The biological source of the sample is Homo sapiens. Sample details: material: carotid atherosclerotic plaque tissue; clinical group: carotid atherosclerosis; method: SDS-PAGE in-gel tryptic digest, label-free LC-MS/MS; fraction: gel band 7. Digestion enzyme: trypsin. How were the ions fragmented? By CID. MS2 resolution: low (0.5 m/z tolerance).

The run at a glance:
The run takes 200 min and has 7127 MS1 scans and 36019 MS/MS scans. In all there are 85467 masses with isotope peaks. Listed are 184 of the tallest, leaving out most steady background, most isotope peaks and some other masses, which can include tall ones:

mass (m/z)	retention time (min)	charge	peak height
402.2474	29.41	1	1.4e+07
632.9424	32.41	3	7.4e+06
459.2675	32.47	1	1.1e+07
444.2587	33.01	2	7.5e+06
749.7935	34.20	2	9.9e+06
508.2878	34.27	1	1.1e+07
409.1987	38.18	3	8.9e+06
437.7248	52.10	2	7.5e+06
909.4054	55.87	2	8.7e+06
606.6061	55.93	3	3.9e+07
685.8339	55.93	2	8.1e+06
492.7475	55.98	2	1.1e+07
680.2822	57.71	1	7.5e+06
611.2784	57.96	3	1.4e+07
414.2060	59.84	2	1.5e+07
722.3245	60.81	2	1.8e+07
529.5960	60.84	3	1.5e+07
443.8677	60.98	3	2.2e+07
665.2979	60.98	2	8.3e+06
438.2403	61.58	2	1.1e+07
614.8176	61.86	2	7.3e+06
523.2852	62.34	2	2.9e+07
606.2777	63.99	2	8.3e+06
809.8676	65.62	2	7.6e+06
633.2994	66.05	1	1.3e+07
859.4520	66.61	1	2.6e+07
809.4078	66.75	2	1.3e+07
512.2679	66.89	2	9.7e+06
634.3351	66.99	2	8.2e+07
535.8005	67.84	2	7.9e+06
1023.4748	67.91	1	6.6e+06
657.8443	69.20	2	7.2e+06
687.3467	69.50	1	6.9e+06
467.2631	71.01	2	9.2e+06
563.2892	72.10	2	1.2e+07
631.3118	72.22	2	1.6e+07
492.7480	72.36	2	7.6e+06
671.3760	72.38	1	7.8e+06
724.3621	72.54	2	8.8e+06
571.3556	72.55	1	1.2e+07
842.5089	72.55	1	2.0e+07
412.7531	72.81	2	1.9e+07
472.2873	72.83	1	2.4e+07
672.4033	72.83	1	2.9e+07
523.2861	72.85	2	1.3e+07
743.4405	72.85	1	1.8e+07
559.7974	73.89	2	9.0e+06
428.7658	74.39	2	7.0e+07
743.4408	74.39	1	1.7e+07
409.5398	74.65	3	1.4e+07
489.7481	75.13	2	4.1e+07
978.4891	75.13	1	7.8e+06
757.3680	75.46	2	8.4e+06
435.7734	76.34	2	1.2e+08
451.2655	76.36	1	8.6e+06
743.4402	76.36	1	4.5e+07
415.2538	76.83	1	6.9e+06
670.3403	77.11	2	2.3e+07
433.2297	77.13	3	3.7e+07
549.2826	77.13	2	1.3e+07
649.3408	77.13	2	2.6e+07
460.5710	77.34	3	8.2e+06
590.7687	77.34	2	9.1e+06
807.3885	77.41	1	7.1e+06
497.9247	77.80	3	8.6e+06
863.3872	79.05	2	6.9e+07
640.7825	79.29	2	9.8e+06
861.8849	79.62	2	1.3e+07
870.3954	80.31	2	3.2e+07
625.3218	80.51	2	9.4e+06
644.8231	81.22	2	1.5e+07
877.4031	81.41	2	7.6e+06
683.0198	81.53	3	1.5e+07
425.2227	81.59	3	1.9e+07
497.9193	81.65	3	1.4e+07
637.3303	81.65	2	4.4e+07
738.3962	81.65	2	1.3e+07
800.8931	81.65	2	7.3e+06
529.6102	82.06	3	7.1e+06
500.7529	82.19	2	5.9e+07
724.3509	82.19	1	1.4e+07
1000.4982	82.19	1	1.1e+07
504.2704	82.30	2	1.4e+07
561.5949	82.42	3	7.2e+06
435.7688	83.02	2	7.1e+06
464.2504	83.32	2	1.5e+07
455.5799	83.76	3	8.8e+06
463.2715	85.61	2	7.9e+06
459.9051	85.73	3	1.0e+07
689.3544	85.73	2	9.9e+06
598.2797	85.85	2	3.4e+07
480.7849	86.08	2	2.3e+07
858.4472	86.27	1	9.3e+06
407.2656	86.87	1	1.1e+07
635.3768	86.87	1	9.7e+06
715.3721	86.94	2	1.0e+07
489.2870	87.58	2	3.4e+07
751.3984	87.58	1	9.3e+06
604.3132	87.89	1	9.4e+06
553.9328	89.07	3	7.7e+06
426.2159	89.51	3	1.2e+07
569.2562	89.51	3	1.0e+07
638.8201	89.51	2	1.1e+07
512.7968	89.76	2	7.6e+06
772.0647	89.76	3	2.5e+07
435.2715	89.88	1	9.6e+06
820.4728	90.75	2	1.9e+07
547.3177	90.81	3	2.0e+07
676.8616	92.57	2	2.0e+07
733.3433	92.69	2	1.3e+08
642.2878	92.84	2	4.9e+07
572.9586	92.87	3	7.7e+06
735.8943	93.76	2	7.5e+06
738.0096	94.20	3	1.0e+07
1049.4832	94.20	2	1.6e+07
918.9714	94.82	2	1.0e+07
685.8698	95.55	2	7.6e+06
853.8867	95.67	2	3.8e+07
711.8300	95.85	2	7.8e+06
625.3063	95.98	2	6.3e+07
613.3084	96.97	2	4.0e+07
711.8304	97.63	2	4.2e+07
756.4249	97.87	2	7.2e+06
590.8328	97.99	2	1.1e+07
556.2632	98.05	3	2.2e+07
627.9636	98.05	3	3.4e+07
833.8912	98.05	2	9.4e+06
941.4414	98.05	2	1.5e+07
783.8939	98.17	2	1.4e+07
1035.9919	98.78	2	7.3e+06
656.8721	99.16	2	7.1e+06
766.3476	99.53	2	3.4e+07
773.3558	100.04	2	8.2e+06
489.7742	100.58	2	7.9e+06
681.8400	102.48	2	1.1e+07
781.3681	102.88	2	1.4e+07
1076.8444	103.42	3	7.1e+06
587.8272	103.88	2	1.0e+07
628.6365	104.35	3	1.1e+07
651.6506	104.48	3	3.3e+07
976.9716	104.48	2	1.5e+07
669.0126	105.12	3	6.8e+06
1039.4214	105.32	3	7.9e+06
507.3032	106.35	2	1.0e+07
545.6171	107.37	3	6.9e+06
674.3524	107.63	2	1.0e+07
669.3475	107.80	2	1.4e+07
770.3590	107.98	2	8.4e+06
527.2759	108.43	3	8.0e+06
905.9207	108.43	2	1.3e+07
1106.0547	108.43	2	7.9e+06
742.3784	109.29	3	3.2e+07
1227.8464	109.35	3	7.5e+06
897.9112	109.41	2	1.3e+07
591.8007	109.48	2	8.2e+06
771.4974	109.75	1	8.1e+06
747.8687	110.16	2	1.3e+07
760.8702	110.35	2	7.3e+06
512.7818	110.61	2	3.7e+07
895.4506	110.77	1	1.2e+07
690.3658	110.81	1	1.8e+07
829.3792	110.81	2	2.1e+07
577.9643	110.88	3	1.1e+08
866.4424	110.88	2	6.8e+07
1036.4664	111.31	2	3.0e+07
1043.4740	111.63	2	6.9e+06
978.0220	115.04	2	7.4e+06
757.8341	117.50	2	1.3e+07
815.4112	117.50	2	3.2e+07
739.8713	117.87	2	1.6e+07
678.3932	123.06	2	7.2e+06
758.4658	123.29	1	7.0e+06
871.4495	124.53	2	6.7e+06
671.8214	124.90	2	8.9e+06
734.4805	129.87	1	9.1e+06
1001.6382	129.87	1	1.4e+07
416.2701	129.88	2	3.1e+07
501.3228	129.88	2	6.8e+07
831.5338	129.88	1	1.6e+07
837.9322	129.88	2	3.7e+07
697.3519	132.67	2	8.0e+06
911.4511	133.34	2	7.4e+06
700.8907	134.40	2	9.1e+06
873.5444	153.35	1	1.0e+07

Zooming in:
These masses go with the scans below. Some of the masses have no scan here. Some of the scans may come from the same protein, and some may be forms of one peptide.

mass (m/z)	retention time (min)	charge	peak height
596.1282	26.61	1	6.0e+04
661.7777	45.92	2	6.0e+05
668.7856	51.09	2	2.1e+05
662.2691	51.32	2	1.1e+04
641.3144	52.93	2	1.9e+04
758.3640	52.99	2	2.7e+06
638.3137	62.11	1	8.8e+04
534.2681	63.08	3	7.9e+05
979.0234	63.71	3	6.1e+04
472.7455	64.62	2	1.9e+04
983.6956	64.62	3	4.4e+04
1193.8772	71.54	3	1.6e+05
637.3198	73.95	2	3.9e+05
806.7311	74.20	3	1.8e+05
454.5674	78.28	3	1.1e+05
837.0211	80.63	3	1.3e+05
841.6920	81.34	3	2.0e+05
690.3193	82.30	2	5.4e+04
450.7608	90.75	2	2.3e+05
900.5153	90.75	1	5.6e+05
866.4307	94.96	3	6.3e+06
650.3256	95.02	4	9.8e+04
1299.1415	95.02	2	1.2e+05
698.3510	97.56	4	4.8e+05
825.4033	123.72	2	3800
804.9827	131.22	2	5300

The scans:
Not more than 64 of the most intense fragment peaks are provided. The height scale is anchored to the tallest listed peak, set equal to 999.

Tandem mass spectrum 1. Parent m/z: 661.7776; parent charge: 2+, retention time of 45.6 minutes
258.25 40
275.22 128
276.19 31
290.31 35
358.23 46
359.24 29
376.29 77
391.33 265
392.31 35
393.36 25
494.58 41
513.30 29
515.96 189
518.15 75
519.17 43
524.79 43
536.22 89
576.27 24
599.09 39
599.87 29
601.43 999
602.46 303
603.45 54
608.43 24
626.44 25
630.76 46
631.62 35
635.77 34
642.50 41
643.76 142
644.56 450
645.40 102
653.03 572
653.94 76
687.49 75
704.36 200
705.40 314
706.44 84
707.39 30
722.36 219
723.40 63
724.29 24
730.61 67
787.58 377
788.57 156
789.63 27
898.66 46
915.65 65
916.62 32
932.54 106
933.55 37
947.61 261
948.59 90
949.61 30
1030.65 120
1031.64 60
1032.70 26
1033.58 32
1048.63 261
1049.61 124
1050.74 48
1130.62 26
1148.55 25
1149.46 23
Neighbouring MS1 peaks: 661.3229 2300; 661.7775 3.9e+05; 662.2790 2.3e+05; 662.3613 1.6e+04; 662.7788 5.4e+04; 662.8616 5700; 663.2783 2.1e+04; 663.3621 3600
Peak assignments:
b2-NH3+	258.25
b2+	275.22
y2+	290.31
b3-H2O+	358.23
b3+	376.29
y3+	391.33
y3+ iso1	392.31
y9-H2O++	515.96
b4+	536.22
b5-NH3+	576.27
y5+	601.43
y5+ iso1	602.46
parent-H2O++	653.03
b6-H2O+	704.36
b6-NH3+	705.40
b6-NH3+ iso1	706.44
b6+	722.36
b6+ iso1	723.40
y6+	730.61
y7+	787.58
y7+ iso1	788.57
b8+	932.54
b8+ iso1	933.55
y8+	947.61
y8+ iso1	948.59
y9-H2O+	1030.65
b9+	1033.58
y9+	1048.63
y9+ iso1	1049.61
b10-H2O+	1130.62
b10+	1148.55
Interpretation: C(cam)NTC(cam)GEPITDR, 99%

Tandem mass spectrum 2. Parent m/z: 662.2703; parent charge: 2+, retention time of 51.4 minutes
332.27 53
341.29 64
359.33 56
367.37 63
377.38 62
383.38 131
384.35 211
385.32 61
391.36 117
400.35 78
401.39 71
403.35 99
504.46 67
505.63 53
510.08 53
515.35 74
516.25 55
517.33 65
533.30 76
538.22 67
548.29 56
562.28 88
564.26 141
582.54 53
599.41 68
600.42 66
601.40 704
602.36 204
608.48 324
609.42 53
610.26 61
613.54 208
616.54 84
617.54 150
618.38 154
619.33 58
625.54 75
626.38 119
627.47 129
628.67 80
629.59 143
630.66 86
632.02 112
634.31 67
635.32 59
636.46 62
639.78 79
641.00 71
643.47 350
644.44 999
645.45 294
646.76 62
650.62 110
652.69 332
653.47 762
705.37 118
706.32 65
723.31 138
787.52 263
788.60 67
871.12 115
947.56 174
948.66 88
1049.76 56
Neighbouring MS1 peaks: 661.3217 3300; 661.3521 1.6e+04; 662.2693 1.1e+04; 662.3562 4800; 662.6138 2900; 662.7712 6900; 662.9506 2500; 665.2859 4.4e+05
Relative to scan 1, this peptide measures about 0.99 Da heavier. Recurring here: that scan's y3+, y5+, y7+ and y8+.
Peak assignments:
b3-H2O+	359.33
y3+	391.36
y4+	504.46
y10++	582.54
y5+	601.40
y5+ iso1	602.36
parent-H2O++	653.47
b6-H2O+	705.37
b6+	723.31
y7+	787.52
y7+ iso1	788.60
y8+	947.56
y8+ iso1	948.66
Interpretation: C(cam)N(deam)TC(cam)GEPITDR, 95%

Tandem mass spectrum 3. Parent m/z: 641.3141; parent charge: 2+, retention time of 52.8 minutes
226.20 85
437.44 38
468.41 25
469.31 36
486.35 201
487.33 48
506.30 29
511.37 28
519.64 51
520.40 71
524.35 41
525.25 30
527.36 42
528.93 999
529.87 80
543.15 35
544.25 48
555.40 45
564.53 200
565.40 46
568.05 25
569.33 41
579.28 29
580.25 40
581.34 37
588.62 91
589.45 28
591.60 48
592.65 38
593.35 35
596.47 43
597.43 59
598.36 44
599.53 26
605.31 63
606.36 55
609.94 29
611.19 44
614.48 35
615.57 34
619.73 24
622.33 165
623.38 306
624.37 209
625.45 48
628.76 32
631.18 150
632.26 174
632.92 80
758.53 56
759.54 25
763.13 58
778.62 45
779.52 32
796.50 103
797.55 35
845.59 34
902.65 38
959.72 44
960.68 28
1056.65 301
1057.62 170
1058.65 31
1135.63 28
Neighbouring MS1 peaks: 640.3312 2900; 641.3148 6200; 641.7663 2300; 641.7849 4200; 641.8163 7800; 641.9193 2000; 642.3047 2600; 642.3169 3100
Peak assignments:
b3+	226.20
b6+	437.44
y4-H2O+	468.41
y4+	486.35
y4+ iso1	487.33
b7-H2O+	506.30
b7+	524.35
y11++	528.93
y12++	564.53
y5-H2O+	596.47
y5-NH3+	597.43
y5+	614.48
parent-H2O++	632.26
y7+	758.53
y7+ iso1	759.54
b10+	796.50
b10+ iso1	797.55
y8+	845.59
y9+	902.65
y10+	959.72
y10+ iso1	960.68
y11+	1056.65
y11+ iso1	1057.62
b13+	1135.63
Interpretation: PGAPGGSGSQPNQK, 99%

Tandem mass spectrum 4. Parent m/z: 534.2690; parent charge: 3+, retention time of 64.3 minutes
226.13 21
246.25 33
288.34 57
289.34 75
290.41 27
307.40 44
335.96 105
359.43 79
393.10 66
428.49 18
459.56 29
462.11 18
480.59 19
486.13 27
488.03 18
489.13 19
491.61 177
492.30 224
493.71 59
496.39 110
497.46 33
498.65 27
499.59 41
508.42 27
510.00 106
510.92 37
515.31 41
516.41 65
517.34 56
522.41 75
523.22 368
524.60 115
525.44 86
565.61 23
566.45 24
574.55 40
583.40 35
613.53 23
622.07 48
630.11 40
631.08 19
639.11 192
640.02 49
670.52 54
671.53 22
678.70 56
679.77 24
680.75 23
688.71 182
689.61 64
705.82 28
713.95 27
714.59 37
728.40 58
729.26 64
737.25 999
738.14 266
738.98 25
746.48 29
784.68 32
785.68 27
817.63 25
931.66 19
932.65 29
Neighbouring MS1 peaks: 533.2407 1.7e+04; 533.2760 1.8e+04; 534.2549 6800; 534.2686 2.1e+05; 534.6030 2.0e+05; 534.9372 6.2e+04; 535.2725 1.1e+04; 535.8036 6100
Peak assignments:
y6++	335.96
y4+	496.39
y4+ iso1	497.46
b9++	510.00
y5+	583.40
Interpretation: (ac)-MRSSASRLSSFSSR, 90%

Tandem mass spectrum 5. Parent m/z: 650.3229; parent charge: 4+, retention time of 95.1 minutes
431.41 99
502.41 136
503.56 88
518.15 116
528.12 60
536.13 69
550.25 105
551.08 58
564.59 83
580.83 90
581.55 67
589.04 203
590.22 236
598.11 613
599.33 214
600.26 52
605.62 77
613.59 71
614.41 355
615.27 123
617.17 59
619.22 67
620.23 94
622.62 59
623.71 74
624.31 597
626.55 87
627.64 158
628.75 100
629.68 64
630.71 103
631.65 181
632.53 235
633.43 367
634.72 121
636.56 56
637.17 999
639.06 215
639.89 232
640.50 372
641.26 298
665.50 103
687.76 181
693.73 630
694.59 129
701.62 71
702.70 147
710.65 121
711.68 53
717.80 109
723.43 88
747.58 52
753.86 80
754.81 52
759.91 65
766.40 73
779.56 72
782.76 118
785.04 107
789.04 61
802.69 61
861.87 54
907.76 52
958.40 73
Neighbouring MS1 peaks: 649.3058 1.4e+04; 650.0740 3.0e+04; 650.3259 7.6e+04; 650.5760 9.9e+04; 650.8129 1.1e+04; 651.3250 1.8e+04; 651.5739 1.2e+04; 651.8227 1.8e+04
Peak assignments:
y3+	431.41
y4+	502.41
y10++	598.11
y5+	665.50
b15++	702.70
y12++	710.65
y13++	753.86
y6+	766.40
y14++	782.76
Interpretation: LGHPEALSAGTGSPQPPSFTYAQQR as its M+1 isotope, 30% / LGHPEALSAGTGSPQ(deam)PPSFTYAQQR, 15%

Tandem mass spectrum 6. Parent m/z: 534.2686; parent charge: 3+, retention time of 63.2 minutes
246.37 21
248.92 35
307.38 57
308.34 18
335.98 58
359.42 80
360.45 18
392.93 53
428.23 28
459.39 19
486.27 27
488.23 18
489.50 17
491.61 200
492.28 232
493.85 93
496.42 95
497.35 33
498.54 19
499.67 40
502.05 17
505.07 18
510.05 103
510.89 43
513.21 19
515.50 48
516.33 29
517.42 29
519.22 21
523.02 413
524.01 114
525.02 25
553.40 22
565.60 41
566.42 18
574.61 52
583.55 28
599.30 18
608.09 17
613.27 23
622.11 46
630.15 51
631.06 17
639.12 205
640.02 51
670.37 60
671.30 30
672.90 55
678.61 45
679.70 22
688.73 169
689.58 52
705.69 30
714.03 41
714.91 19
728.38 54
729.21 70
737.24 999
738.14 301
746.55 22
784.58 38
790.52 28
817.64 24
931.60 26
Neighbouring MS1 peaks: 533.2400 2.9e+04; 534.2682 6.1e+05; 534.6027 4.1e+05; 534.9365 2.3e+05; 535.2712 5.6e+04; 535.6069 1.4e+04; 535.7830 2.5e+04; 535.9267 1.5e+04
Peak assignments:
b4-H2O+	486.27
y4+	496.42
y4+ iso1	497.35
b9++	510.05
b10++	553.40
b8+	931.60
Interpretation: (ac)-MRSSASRLSSFSSR, 40% / FFGDSAASM(ox)AIKNPK as its M+1 isotope, 10%

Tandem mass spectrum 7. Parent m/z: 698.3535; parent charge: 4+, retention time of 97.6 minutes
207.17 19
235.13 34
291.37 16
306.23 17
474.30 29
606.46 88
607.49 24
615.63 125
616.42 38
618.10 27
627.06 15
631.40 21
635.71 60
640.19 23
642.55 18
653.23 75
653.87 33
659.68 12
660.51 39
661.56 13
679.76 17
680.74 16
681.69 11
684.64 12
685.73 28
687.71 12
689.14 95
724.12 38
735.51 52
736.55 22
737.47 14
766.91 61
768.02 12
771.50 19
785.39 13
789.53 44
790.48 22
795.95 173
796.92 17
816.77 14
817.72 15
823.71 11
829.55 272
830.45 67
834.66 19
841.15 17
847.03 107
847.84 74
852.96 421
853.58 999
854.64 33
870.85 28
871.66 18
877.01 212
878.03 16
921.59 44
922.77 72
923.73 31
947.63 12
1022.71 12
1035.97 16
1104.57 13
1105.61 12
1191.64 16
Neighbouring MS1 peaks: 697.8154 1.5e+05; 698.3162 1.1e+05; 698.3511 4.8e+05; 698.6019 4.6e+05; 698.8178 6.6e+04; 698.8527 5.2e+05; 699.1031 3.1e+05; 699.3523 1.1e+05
Peak assignments:
b2+	235.13
y16+++	615.63
y17+++	653.23
b22+++	795.95
y23-H2O+++	847.03
y23+++	852.96
y16++	922.77
Interpretation: YAATSQVLLPSKDVMQGTDE(me)HVVC(cam)K, 45% / YAATSQVLLPSKDVMQGTD(me)EHVVC(cam)K, 35%

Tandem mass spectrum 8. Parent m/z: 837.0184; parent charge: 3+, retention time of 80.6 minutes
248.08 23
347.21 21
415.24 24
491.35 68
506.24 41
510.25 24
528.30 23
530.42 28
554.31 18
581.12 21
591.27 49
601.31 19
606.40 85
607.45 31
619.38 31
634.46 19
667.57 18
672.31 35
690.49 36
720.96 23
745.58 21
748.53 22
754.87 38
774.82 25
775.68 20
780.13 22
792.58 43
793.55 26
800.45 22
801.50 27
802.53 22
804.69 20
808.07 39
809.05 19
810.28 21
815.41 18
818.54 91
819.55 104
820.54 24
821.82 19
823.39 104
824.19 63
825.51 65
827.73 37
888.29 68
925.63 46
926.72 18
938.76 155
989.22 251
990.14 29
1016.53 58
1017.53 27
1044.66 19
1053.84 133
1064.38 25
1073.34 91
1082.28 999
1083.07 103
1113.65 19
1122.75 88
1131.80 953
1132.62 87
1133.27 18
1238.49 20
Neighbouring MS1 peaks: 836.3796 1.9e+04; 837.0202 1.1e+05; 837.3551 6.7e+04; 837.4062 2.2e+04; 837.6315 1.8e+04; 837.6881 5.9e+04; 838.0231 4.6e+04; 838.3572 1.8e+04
Peak assignments:
b2+	248.08
b3+	347.21
y4+	554.31
a6+	606.40
y12++	780.13
y13++	823.39
y7+	925.63
y7+ iso1	926.72
y15++	938.76
y16++	989.22
y17++	1053.84
y18-H2O++ or y18-NH3++	1073.34
y18++	1082.28
y19-H2O++	1122.75
y19++	1131.80
Interpretation: SC(cam)VGETTESTQC(cam)EDEELEHLR, 99%

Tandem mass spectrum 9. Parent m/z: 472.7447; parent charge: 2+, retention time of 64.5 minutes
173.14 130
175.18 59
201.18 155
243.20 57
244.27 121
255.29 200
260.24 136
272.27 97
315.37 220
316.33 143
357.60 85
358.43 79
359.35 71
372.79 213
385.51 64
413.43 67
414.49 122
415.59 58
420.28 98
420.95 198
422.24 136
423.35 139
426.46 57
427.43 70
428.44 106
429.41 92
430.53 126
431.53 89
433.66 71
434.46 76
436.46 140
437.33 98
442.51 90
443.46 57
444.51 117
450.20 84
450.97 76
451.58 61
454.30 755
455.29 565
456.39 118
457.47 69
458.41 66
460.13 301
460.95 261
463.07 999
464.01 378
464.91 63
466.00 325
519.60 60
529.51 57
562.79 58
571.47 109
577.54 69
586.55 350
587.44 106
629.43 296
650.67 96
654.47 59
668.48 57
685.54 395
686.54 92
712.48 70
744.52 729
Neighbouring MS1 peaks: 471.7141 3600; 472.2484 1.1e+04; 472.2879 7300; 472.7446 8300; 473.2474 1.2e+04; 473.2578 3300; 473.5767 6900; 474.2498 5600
Peak assignments:
a2+	173.14
b2+	201.18
y2+	244.27
b4+	315.37
y7++	372.79
y4+	529.51
y7+	744.52
Interpretation: EAGGTREPK, 65%

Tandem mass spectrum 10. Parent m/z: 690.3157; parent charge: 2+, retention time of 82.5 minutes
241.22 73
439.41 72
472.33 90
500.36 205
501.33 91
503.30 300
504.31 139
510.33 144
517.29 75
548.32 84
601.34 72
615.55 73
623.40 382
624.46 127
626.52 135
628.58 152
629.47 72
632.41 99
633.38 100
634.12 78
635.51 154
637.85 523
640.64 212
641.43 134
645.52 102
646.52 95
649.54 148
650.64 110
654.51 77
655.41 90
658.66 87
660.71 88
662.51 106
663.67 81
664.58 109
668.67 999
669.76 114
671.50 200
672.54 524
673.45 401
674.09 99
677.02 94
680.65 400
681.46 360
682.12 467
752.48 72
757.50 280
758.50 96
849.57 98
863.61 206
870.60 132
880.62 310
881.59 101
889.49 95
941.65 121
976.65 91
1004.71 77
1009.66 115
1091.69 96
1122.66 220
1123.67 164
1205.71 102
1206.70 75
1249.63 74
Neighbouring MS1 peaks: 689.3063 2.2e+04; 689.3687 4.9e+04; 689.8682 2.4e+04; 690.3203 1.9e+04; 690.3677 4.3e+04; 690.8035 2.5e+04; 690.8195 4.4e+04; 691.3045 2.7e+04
Peak assignments: nothing assigned
Interpretation: no reliable match

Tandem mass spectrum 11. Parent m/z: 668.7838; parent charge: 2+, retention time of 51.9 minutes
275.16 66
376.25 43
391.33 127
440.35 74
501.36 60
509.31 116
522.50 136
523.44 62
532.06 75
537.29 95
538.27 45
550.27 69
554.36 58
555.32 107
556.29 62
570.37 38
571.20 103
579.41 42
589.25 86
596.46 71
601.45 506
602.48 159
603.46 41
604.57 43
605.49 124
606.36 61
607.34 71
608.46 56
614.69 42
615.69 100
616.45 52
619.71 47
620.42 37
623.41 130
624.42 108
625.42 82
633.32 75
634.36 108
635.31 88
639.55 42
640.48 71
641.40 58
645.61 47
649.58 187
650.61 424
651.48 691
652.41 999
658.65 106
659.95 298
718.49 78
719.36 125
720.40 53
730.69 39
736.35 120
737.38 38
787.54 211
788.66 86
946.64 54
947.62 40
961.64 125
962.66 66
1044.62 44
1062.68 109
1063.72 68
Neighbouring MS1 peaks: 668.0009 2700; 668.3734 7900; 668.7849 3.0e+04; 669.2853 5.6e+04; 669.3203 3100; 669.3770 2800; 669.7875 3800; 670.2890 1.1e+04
Against scan 1, this peptide measures about 14.01 Da heavier. Recurring here: scan 1's b2+, b3+, y3+, y5+ and y7+. Shifted by that mass: that scan's b4+ to 550.27, b6+ to 736.35, b8+ to 946.64, y8+ to 961.64, y9+ to 1062.68.
Peak assignments:
b2+	275.16
b3+	376.25
y3+	391.33
b4+	550.27
b5-H2O+ or y10++	589.25
y5+	601.45
y5+ iso1	602.48
b5+	607.34
parent-H2O++	659.95
b6-H2O+	718.49
b6-NH3+	719.36
b6-NH3+ iso1	720.40
b6+	736.35
b6+ iso1	737.38
y7+	787.54
y7+ iso1	788.66
b8+	946.64
b8+ iso1	947.62
y8+	961.64
y8+ iso1	962.66
y9-H2O+	1044.62
y9+	1062.68
y9+ iso1	1063.72
Interpretation: C(cam)NTC(pam)GEPITDR, 90%

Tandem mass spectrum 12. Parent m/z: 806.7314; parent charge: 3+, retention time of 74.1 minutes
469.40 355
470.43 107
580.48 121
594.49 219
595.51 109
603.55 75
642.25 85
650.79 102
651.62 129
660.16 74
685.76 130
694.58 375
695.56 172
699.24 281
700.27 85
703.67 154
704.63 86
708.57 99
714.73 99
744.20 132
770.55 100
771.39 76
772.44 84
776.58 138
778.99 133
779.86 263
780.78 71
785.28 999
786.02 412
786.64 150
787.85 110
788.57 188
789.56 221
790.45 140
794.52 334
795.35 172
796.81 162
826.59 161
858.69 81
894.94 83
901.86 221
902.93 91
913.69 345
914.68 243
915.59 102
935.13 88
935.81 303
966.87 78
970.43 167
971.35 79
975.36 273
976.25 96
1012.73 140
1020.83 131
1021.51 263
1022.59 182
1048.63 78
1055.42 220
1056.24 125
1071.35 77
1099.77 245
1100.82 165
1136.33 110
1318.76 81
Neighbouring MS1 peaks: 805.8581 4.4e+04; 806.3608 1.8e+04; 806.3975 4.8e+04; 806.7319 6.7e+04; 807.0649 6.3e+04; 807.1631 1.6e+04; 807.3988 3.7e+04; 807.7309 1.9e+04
Peak assignments:
y4+	469.40
y4+ iso1	470.43
y5-NH3+	580.48
y12++	650.79
y13++	699.24
y6-NH3+	708.57
y15++	785.28
y7+	826.59
y16++	858.69
y8+	913.69
y8+ iso1	914.68
y9+	1012.73
y10+	1099.77
y10+ iso1	1100.82
y21++	1136.33
Interpretation: M(ox)ETTHSFGN(deam)PSISVSTQQPPKK, 60% / M(ox)ETTHSFGNPSISVSTQQPPKK as its M+1 isotope, 5%

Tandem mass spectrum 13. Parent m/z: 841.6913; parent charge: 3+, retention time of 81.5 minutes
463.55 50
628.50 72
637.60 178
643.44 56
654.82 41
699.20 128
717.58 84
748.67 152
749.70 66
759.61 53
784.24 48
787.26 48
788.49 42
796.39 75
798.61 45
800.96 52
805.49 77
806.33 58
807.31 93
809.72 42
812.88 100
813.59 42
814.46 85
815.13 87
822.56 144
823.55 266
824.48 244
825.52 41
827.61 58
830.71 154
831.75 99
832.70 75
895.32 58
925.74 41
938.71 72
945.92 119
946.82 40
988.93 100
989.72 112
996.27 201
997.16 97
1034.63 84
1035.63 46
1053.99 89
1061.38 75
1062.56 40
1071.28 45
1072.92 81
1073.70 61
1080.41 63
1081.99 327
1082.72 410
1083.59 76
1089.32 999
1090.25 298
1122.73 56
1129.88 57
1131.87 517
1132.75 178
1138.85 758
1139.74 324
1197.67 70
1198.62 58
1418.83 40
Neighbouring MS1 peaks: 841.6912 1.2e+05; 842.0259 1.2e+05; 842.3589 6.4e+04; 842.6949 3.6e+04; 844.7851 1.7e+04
Peak assignments:
y6+	796.39
y20+++	812.88
y13++	830.71
y16++	996.27
y18++	1089.32
y19++	1138.85
Interpretation: SC(cam)VGETTESTQC(cam)ED(me)EELEHLR, 10% / SC(cam)VGETTESTQC(cam)E(me)DEELEHLR, 10% / SC(cam)VGE(me)TTESTQC(cam)EDEELEHLR, 10% / SC(cam)VGETTE(me)STQC(cam)EDEELEHLR, 5%

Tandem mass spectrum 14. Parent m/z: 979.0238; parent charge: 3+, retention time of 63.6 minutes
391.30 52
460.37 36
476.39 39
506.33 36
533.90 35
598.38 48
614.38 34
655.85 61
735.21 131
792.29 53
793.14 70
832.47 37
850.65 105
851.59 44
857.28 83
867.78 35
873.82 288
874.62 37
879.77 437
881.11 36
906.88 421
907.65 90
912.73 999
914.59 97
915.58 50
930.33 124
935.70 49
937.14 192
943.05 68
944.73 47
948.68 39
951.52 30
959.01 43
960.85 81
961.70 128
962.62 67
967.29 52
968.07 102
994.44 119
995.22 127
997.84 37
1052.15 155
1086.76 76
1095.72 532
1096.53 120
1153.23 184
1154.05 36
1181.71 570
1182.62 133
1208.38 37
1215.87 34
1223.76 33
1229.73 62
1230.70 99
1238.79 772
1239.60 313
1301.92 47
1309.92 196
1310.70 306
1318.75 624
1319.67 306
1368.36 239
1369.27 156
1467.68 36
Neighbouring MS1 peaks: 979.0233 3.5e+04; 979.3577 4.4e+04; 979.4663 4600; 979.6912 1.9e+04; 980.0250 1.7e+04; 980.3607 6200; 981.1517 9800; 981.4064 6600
Peak assignments:
y3+	391.30
b4+	460.37
y7++	476.39
y4+	506.33
y8++	533.90
y9++	598.38
b6-NH3+	614.38
y10++	655.85
y12++	735.21
y13++	792.29
y14++	857.28
y22+++	879.77
y23+++	912.73
y15++	914.59
b9-H2O+	930.33
y7+	951.52
y16++	994.44
y17++	1052.15
y18++	1095.72
y19++	1153.23
y20++	1181.71
y21++	1238.79
y22-NH3++ or y22-H2O++	1309.92
y10+	1310.70
y22++	1318.75
y23++	1368.36
b13+	1467.68
Interpretation: SLVC(cam)NGDSDC(cam)DEDSADEDRC(cam)EDSER, 99%

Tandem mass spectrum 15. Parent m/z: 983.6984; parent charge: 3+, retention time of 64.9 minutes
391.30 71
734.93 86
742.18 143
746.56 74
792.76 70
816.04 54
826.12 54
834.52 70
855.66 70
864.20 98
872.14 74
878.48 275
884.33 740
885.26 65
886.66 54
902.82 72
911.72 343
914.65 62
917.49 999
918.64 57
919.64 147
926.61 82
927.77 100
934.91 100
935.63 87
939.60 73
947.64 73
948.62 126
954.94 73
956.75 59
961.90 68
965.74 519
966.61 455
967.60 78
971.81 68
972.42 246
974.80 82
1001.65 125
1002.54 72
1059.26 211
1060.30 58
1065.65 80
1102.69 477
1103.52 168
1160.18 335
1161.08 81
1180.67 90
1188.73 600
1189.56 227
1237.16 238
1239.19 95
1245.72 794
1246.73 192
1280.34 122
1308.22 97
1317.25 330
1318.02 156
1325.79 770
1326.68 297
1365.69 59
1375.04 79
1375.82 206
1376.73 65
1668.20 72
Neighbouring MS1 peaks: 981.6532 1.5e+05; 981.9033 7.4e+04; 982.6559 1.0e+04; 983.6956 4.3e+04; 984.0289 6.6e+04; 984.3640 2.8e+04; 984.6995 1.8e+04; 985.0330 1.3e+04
Peak assignments:
y3+	391.30
y12++	734.93
b7+	746.56
y14++	864.20
y22+++	884.33
y23+++	917.49
y24+++	954.94
y16++	1001.65
y17++	1059.26
y18++	1102.69
y19++	1160.18
y20++	1188.73
y21++	1245.72
b22++	1280.34
y22++	1325.79
y23++	1375.04
Interpretation: SLVC(cam)NGDSDC(cam)DE(me)DSADEDRC(cam)EDSER, 15% / SLVC(cam)NGDSDC(cam)DEDSADEDRC(cam)ED(me)SER, 10% / SLVC(cam)NGDSDC(cam)DEDSADEDRC(cam)E(me)DSER, 10% / SLVC(cam)NGDSDC(cam)DEDSADED(me)RC(cam)EDSER, 10%

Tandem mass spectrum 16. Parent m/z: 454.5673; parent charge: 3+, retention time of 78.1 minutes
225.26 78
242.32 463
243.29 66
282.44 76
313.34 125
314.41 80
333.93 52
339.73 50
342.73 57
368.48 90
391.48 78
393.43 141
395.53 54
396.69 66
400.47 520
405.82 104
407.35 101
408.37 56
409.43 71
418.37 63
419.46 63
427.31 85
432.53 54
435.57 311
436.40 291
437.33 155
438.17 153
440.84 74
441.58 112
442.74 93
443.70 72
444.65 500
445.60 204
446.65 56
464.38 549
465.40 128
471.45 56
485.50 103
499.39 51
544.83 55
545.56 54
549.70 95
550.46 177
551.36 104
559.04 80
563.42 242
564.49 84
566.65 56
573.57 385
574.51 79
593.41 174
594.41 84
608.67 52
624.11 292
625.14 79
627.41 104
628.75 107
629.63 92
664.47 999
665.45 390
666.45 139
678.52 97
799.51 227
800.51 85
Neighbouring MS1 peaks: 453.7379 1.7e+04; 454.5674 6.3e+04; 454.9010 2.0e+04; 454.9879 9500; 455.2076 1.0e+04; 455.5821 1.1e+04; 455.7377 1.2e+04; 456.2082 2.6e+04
Peak assignments:
y6++	339.73
b7++	342.73
y7++	368.48
y8++	396.69
b8++	407.35
b9++	435.57
b11++	559.04
b6+	627.41
y6+	678.52
Interpretation: (ac)-MLGPEGGEGFVVK, 55%

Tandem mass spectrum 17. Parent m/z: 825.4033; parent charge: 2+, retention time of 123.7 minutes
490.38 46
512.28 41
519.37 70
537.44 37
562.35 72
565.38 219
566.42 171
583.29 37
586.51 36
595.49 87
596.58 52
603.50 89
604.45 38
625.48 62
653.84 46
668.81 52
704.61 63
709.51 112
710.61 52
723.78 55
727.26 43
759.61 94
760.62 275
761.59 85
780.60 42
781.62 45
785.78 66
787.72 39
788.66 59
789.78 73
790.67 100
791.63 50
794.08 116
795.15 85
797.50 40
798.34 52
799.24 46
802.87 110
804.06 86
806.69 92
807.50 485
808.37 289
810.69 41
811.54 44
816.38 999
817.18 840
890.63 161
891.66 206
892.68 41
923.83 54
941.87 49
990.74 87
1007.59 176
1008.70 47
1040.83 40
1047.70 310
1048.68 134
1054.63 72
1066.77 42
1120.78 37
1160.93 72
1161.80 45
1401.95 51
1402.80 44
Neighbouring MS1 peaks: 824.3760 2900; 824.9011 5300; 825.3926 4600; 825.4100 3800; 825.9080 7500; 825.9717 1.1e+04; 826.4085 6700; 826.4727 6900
Peak assignments: nothing assigned
Interpretation: not identified

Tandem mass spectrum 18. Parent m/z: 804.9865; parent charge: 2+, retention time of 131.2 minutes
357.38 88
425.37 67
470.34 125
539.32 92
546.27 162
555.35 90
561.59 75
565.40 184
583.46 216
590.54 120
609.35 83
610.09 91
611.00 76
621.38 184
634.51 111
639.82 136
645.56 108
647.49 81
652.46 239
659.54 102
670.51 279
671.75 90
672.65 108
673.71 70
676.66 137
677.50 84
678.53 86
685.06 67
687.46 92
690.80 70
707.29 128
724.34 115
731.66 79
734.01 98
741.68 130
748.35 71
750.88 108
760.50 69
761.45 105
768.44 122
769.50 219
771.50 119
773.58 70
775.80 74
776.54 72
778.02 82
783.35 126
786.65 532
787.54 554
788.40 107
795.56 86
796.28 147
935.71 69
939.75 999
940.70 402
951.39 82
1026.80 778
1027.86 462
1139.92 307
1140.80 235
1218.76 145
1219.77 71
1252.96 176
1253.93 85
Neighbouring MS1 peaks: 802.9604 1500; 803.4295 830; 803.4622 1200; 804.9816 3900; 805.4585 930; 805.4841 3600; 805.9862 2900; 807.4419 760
Peak assignments:
y3+ or b4+	357.38
b5+	470.34
y11-H2O++	561.59
b6-H2O+	565.40
b6+	583.46
b7-H2O+	652.46
b7+	670.51
y6+	672.65
y13++	676.66
y7+	771.50
y15++	776.54
parent-H2O++	796.28
y9+	939.75
y9+ iso1	940.70
y10+	1026.80
y10+ iso1	1027.86
y11+	1139.92
y11+ iso1	1140.80
y12+ or b13+	1252.96
Interpretation: GSIVLLSPAVIDSPLK, 99%

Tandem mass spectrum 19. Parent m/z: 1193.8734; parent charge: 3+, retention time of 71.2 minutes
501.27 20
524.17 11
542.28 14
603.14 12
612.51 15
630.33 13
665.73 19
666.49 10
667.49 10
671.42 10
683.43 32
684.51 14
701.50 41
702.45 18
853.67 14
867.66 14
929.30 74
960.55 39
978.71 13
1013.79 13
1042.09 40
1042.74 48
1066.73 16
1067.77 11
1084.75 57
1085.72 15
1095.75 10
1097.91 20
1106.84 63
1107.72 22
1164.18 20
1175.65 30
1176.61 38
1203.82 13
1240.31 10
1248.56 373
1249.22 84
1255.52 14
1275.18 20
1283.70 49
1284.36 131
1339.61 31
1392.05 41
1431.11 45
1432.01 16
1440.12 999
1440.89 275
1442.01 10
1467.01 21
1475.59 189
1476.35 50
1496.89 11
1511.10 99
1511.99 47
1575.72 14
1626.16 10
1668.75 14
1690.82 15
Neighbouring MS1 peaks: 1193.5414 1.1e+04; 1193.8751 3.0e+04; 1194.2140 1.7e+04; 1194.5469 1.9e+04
Peak assignments:
y4+	501.27
b7-H2O+	683.43
b7-H2O+ iso1	684.51
b7+	701.50
b7+ iso1	702.45
y17++	929.30
y27+++	960.55
y19++	1042.74
y20-H2O++	1097.91
y20++	1106.84
y23++	1248.56
y24++	1284.36
y26++	1392.05
y27-H2O++	1431.11
y27++	1440.12
y28++	1475.59
y29++	1511.10
Interpretation: AQETEAAPSQAPADEPEPESAAAQSQEN(deam)QDTRPK, 50% / AQETEAAPSQAPADEPEPESAAAQSQENQ(deam)DTRPK, 15% / AQETEAAPSQAPADEPEPESAAAQSQ(deam)ENQDTRPK, 15% / AQETEAAPSQAPADEPEPESAAAQ(deam)SQENQDTRPK, 10%

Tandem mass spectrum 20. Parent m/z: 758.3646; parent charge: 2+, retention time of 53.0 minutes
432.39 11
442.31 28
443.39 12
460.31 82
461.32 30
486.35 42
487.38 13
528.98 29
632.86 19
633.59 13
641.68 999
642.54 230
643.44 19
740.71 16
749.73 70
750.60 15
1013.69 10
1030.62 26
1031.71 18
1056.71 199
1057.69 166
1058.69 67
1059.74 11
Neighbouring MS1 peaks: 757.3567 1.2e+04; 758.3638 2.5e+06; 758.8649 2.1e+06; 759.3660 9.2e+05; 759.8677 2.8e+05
Against scan 3, the neutral mass is about 234.10 Da heavier. Shared peaks include scan 3's y4+, y11+ and y11++. Moved by the same mass: scan 3's b3+ to 460.31 (b5+ here), b10+ to 1030.62 (b12+ here).
Peak assignments:
b5-H2O+	442.31
b5-H2O+ iso1	443.39
b5+	460.31
b5+ iso1	461.32
y4+	486.35
y4+ iso1	487.38
y11++	528.98
y14++	641.68
parent-H2O++	749.73
b12+	1030.62
b12+ iso1	1031.71
y11+	1056.71
y11+ iso1	1057.69
Interpretation: FSPGAPGGSGSQPNQK, 60%

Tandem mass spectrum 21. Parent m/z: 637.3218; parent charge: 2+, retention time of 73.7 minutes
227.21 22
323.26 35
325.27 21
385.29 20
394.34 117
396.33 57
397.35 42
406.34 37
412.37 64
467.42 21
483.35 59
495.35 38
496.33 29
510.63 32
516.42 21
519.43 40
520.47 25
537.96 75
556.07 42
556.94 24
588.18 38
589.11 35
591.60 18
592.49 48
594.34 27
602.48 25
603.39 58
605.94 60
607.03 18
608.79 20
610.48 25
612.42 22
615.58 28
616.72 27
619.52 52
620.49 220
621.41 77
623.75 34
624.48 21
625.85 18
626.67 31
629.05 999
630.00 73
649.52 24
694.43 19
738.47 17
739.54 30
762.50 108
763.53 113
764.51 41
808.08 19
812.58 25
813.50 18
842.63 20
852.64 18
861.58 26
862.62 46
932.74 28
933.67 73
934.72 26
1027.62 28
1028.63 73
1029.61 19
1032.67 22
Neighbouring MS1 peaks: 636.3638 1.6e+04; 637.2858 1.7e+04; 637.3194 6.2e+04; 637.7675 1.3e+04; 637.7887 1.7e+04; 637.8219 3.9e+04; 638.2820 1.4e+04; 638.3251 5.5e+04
Peak assignments:
b3-NH3+	325.27
a4+	385.29
b4-NH3+	396.33
y3+	406.34
b5-NH3+	495.35
y4+	519.43
b7-NH3+	738.47
y6+	762.50
y7+	861.58
b9+	1028.63
b9+ iso1	1029.61
Interpretation: QNVAVNELC(cam)GR(me), 85%

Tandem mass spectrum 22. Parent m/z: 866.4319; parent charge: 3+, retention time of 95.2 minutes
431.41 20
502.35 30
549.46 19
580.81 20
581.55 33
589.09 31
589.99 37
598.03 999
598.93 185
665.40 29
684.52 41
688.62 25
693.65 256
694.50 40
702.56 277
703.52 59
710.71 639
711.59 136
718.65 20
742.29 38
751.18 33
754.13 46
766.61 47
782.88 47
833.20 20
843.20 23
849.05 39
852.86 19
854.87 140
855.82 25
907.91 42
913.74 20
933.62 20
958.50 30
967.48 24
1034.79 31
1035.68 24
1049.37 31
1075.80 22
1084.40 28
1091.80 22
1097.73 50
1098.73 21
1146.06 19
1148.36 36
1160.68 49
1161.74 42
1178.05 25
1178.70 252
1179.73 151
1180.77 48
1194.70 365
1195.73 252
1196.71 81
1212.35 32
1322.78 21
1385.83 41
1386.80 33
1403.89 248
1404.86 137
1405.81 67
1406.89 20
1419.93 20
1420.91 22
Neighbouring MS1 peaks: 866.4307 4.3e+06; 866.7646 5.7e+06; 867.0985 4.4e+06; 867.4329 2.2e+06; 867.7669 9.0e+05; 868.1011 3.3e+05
Peak assignments:
y3+	431.41
y4+	502.35
b13++	589.99
y10++	598.03
b15-H2O++	693.65
b15++	702.56
y12++	710.71
b16++	751.18
y13++	754.13
y6+	766.61
b18++	843.20
y7+	913.74
b10+	933.62
b11+	1034.79
b11+ iso1	1035.68
b22++	1084.40
b12+	1091.80
y9+	1097.73
y9+ iso1	1098.73
b23++	1148.36
b13+	1178.70
b13+ iso1	1179.73
y10+	1194.70
y10+ iso1	1195.73
b24++	1212.35
y11+	1322.78
b15-H2O+	1385.83
b15+	1403.89
b15+ iso1	1404.86
y12+	1419.93
y12+ iso1	1420.91
Interpretation: LGHPEALSAGTGSPQPPSFTYAQQR, 99%

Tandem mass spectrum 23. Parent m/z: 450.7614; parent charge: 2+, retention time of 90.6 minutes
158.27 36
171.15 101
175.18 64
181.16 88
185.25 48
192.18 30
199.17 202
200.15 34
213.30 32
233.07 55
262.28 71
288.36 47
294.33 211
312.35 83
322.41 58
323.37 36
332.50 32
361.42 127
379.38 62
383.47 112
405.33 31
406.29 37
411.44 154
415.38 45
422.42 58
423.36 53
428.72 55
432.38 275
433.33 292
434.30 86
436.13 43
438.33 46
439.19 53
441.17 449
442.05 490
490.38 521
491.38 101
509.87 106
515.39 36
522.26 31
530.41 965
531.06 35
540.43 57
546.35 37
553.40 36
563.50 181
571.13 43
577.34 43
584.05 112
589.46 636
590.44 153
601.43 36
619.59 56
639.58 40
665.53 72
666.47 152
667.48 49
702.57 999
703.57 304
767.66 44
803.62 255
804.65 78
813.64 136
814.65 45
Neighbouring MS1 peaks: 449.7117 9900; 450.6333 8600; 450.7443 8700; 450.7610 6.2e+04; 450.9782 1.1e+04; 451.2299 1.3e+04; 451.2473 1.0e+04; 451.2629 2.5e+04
Peak assignments:
y1-NH3+	158.27
y1+	175.18
y2-H2O+	294.33
y2+	312.35
y3+	411.44
parent-H2O++	442.05
b4+	490.38
b4+ iso1	491.38
b5+	589.46
b5+ iso1	590.44
y5+	666.47
y5+ iso1	667.48
y6+	813.64
y6+ iso1	814.65
Interpretation: SFRVVHR, 98%

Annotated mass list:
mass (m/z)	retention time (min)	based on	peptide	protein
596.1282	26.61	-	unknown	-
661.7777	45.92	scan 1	C(cam)NTC(cam)GEPITDR	ZYX
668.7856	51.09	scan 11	C(cam)NTC(pam)GEPITDR	ZYX
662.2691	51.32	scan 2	C(cam)N(deam)TC(cam)GEPITDR	ZYX
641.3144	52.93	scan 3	PGAPGGSGSQPNQK	ZYX
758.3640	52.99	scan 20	FSPGAPGGSGSQPNQK (uncertain)	ZYX, if the peptide is right
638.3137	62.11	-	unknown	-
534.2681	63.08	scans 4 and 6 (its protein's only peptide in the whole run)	(ac)-MRSSASRLSSFSSR	ASAP1 (rests on one peptide)
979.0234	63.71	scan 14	SLVC(cam)NGDSDC(cam)DEDSADEDRC(cam)EDSER	C7
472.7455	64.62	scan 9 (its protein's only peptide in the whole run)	EAGGTREPK (uncertain)	PSD4, if the peptide is right (rests on one peptide)
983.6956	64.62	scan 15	SLVC(cam)NGDSDC(cam)DE(me)DSADEDRC(cam)EDSER (only a guess)	C7, if the peptide is right
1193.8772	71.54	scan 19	AQETEAAPSQAPADEPEPESAAAQSQEN(deam)QDTRPK (site uncertain)	MAGED2
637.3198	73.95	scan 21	QNVAVNELC(cam)GR(me)	ZYX
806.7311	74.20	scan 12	M(ox)ETTHSFGN(deam)PSISVSTQQPPKK (uncertain)	LPP, if the peptide is right
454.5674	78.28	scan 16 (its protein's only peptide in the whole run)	(ac)-MLGPEGGEGFVVK (uncertain)	HNRNPF, if the peptide is right (rests on one peptide)
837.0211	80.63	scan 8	SC(cam)VGETTESTQC(cam)EDEELEHLR	C7
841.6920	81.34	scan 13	SC(cam)VGETTESTQC(cam)ED(me)EELEHLR (only a guess)	C7, if the peptide is right
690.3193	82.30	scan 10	unknown	-
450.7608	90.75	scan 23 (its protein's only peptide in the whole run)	SFRVVHR	PLEKHM1 (rests on one peptide)
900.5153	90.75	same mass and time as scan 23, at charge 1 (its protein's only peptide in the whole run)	SFRVVHR	PLEKHM1 (rests on one peptide)
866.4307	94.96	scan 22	LGHPEALSAGTGSPQPPSFTYAQQR	ZYX
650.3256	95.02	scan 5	LGHPEALSAGTGSPQPPSFTYAQQR as its M+1 isotope (only a guess)	ZYX, if the peptide is right
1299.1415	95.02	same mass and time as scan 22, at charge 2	LGHPEALSAGTGSPQPPSFTYAQQR	ZYX
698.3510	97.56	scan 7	YAATSQVLLPSKDVMQGTDE(me)HVVC(cam)K (only a guess)	IGHM, if the peptide is right
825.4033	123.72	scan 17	unknown	-
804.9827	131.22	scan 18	GSIVLLSPAVIDSPLK	PLTP

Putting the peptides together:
- Scans 1, 2, 3, 11, 21 and 22: 4 peptides of Zyxin (ZYX, Q15942). These scans cover residues 282-320, 376-386 and 444-454 of its 572 residues. Scans 5 and 20 may belong here too.
- Scans 8 and 14: 2 peptides of Complement component C7 (C7, P10643). These scans cover residues 100-124 and 534-554 of its 843 residues. Scans 13 and 15 may belong here too.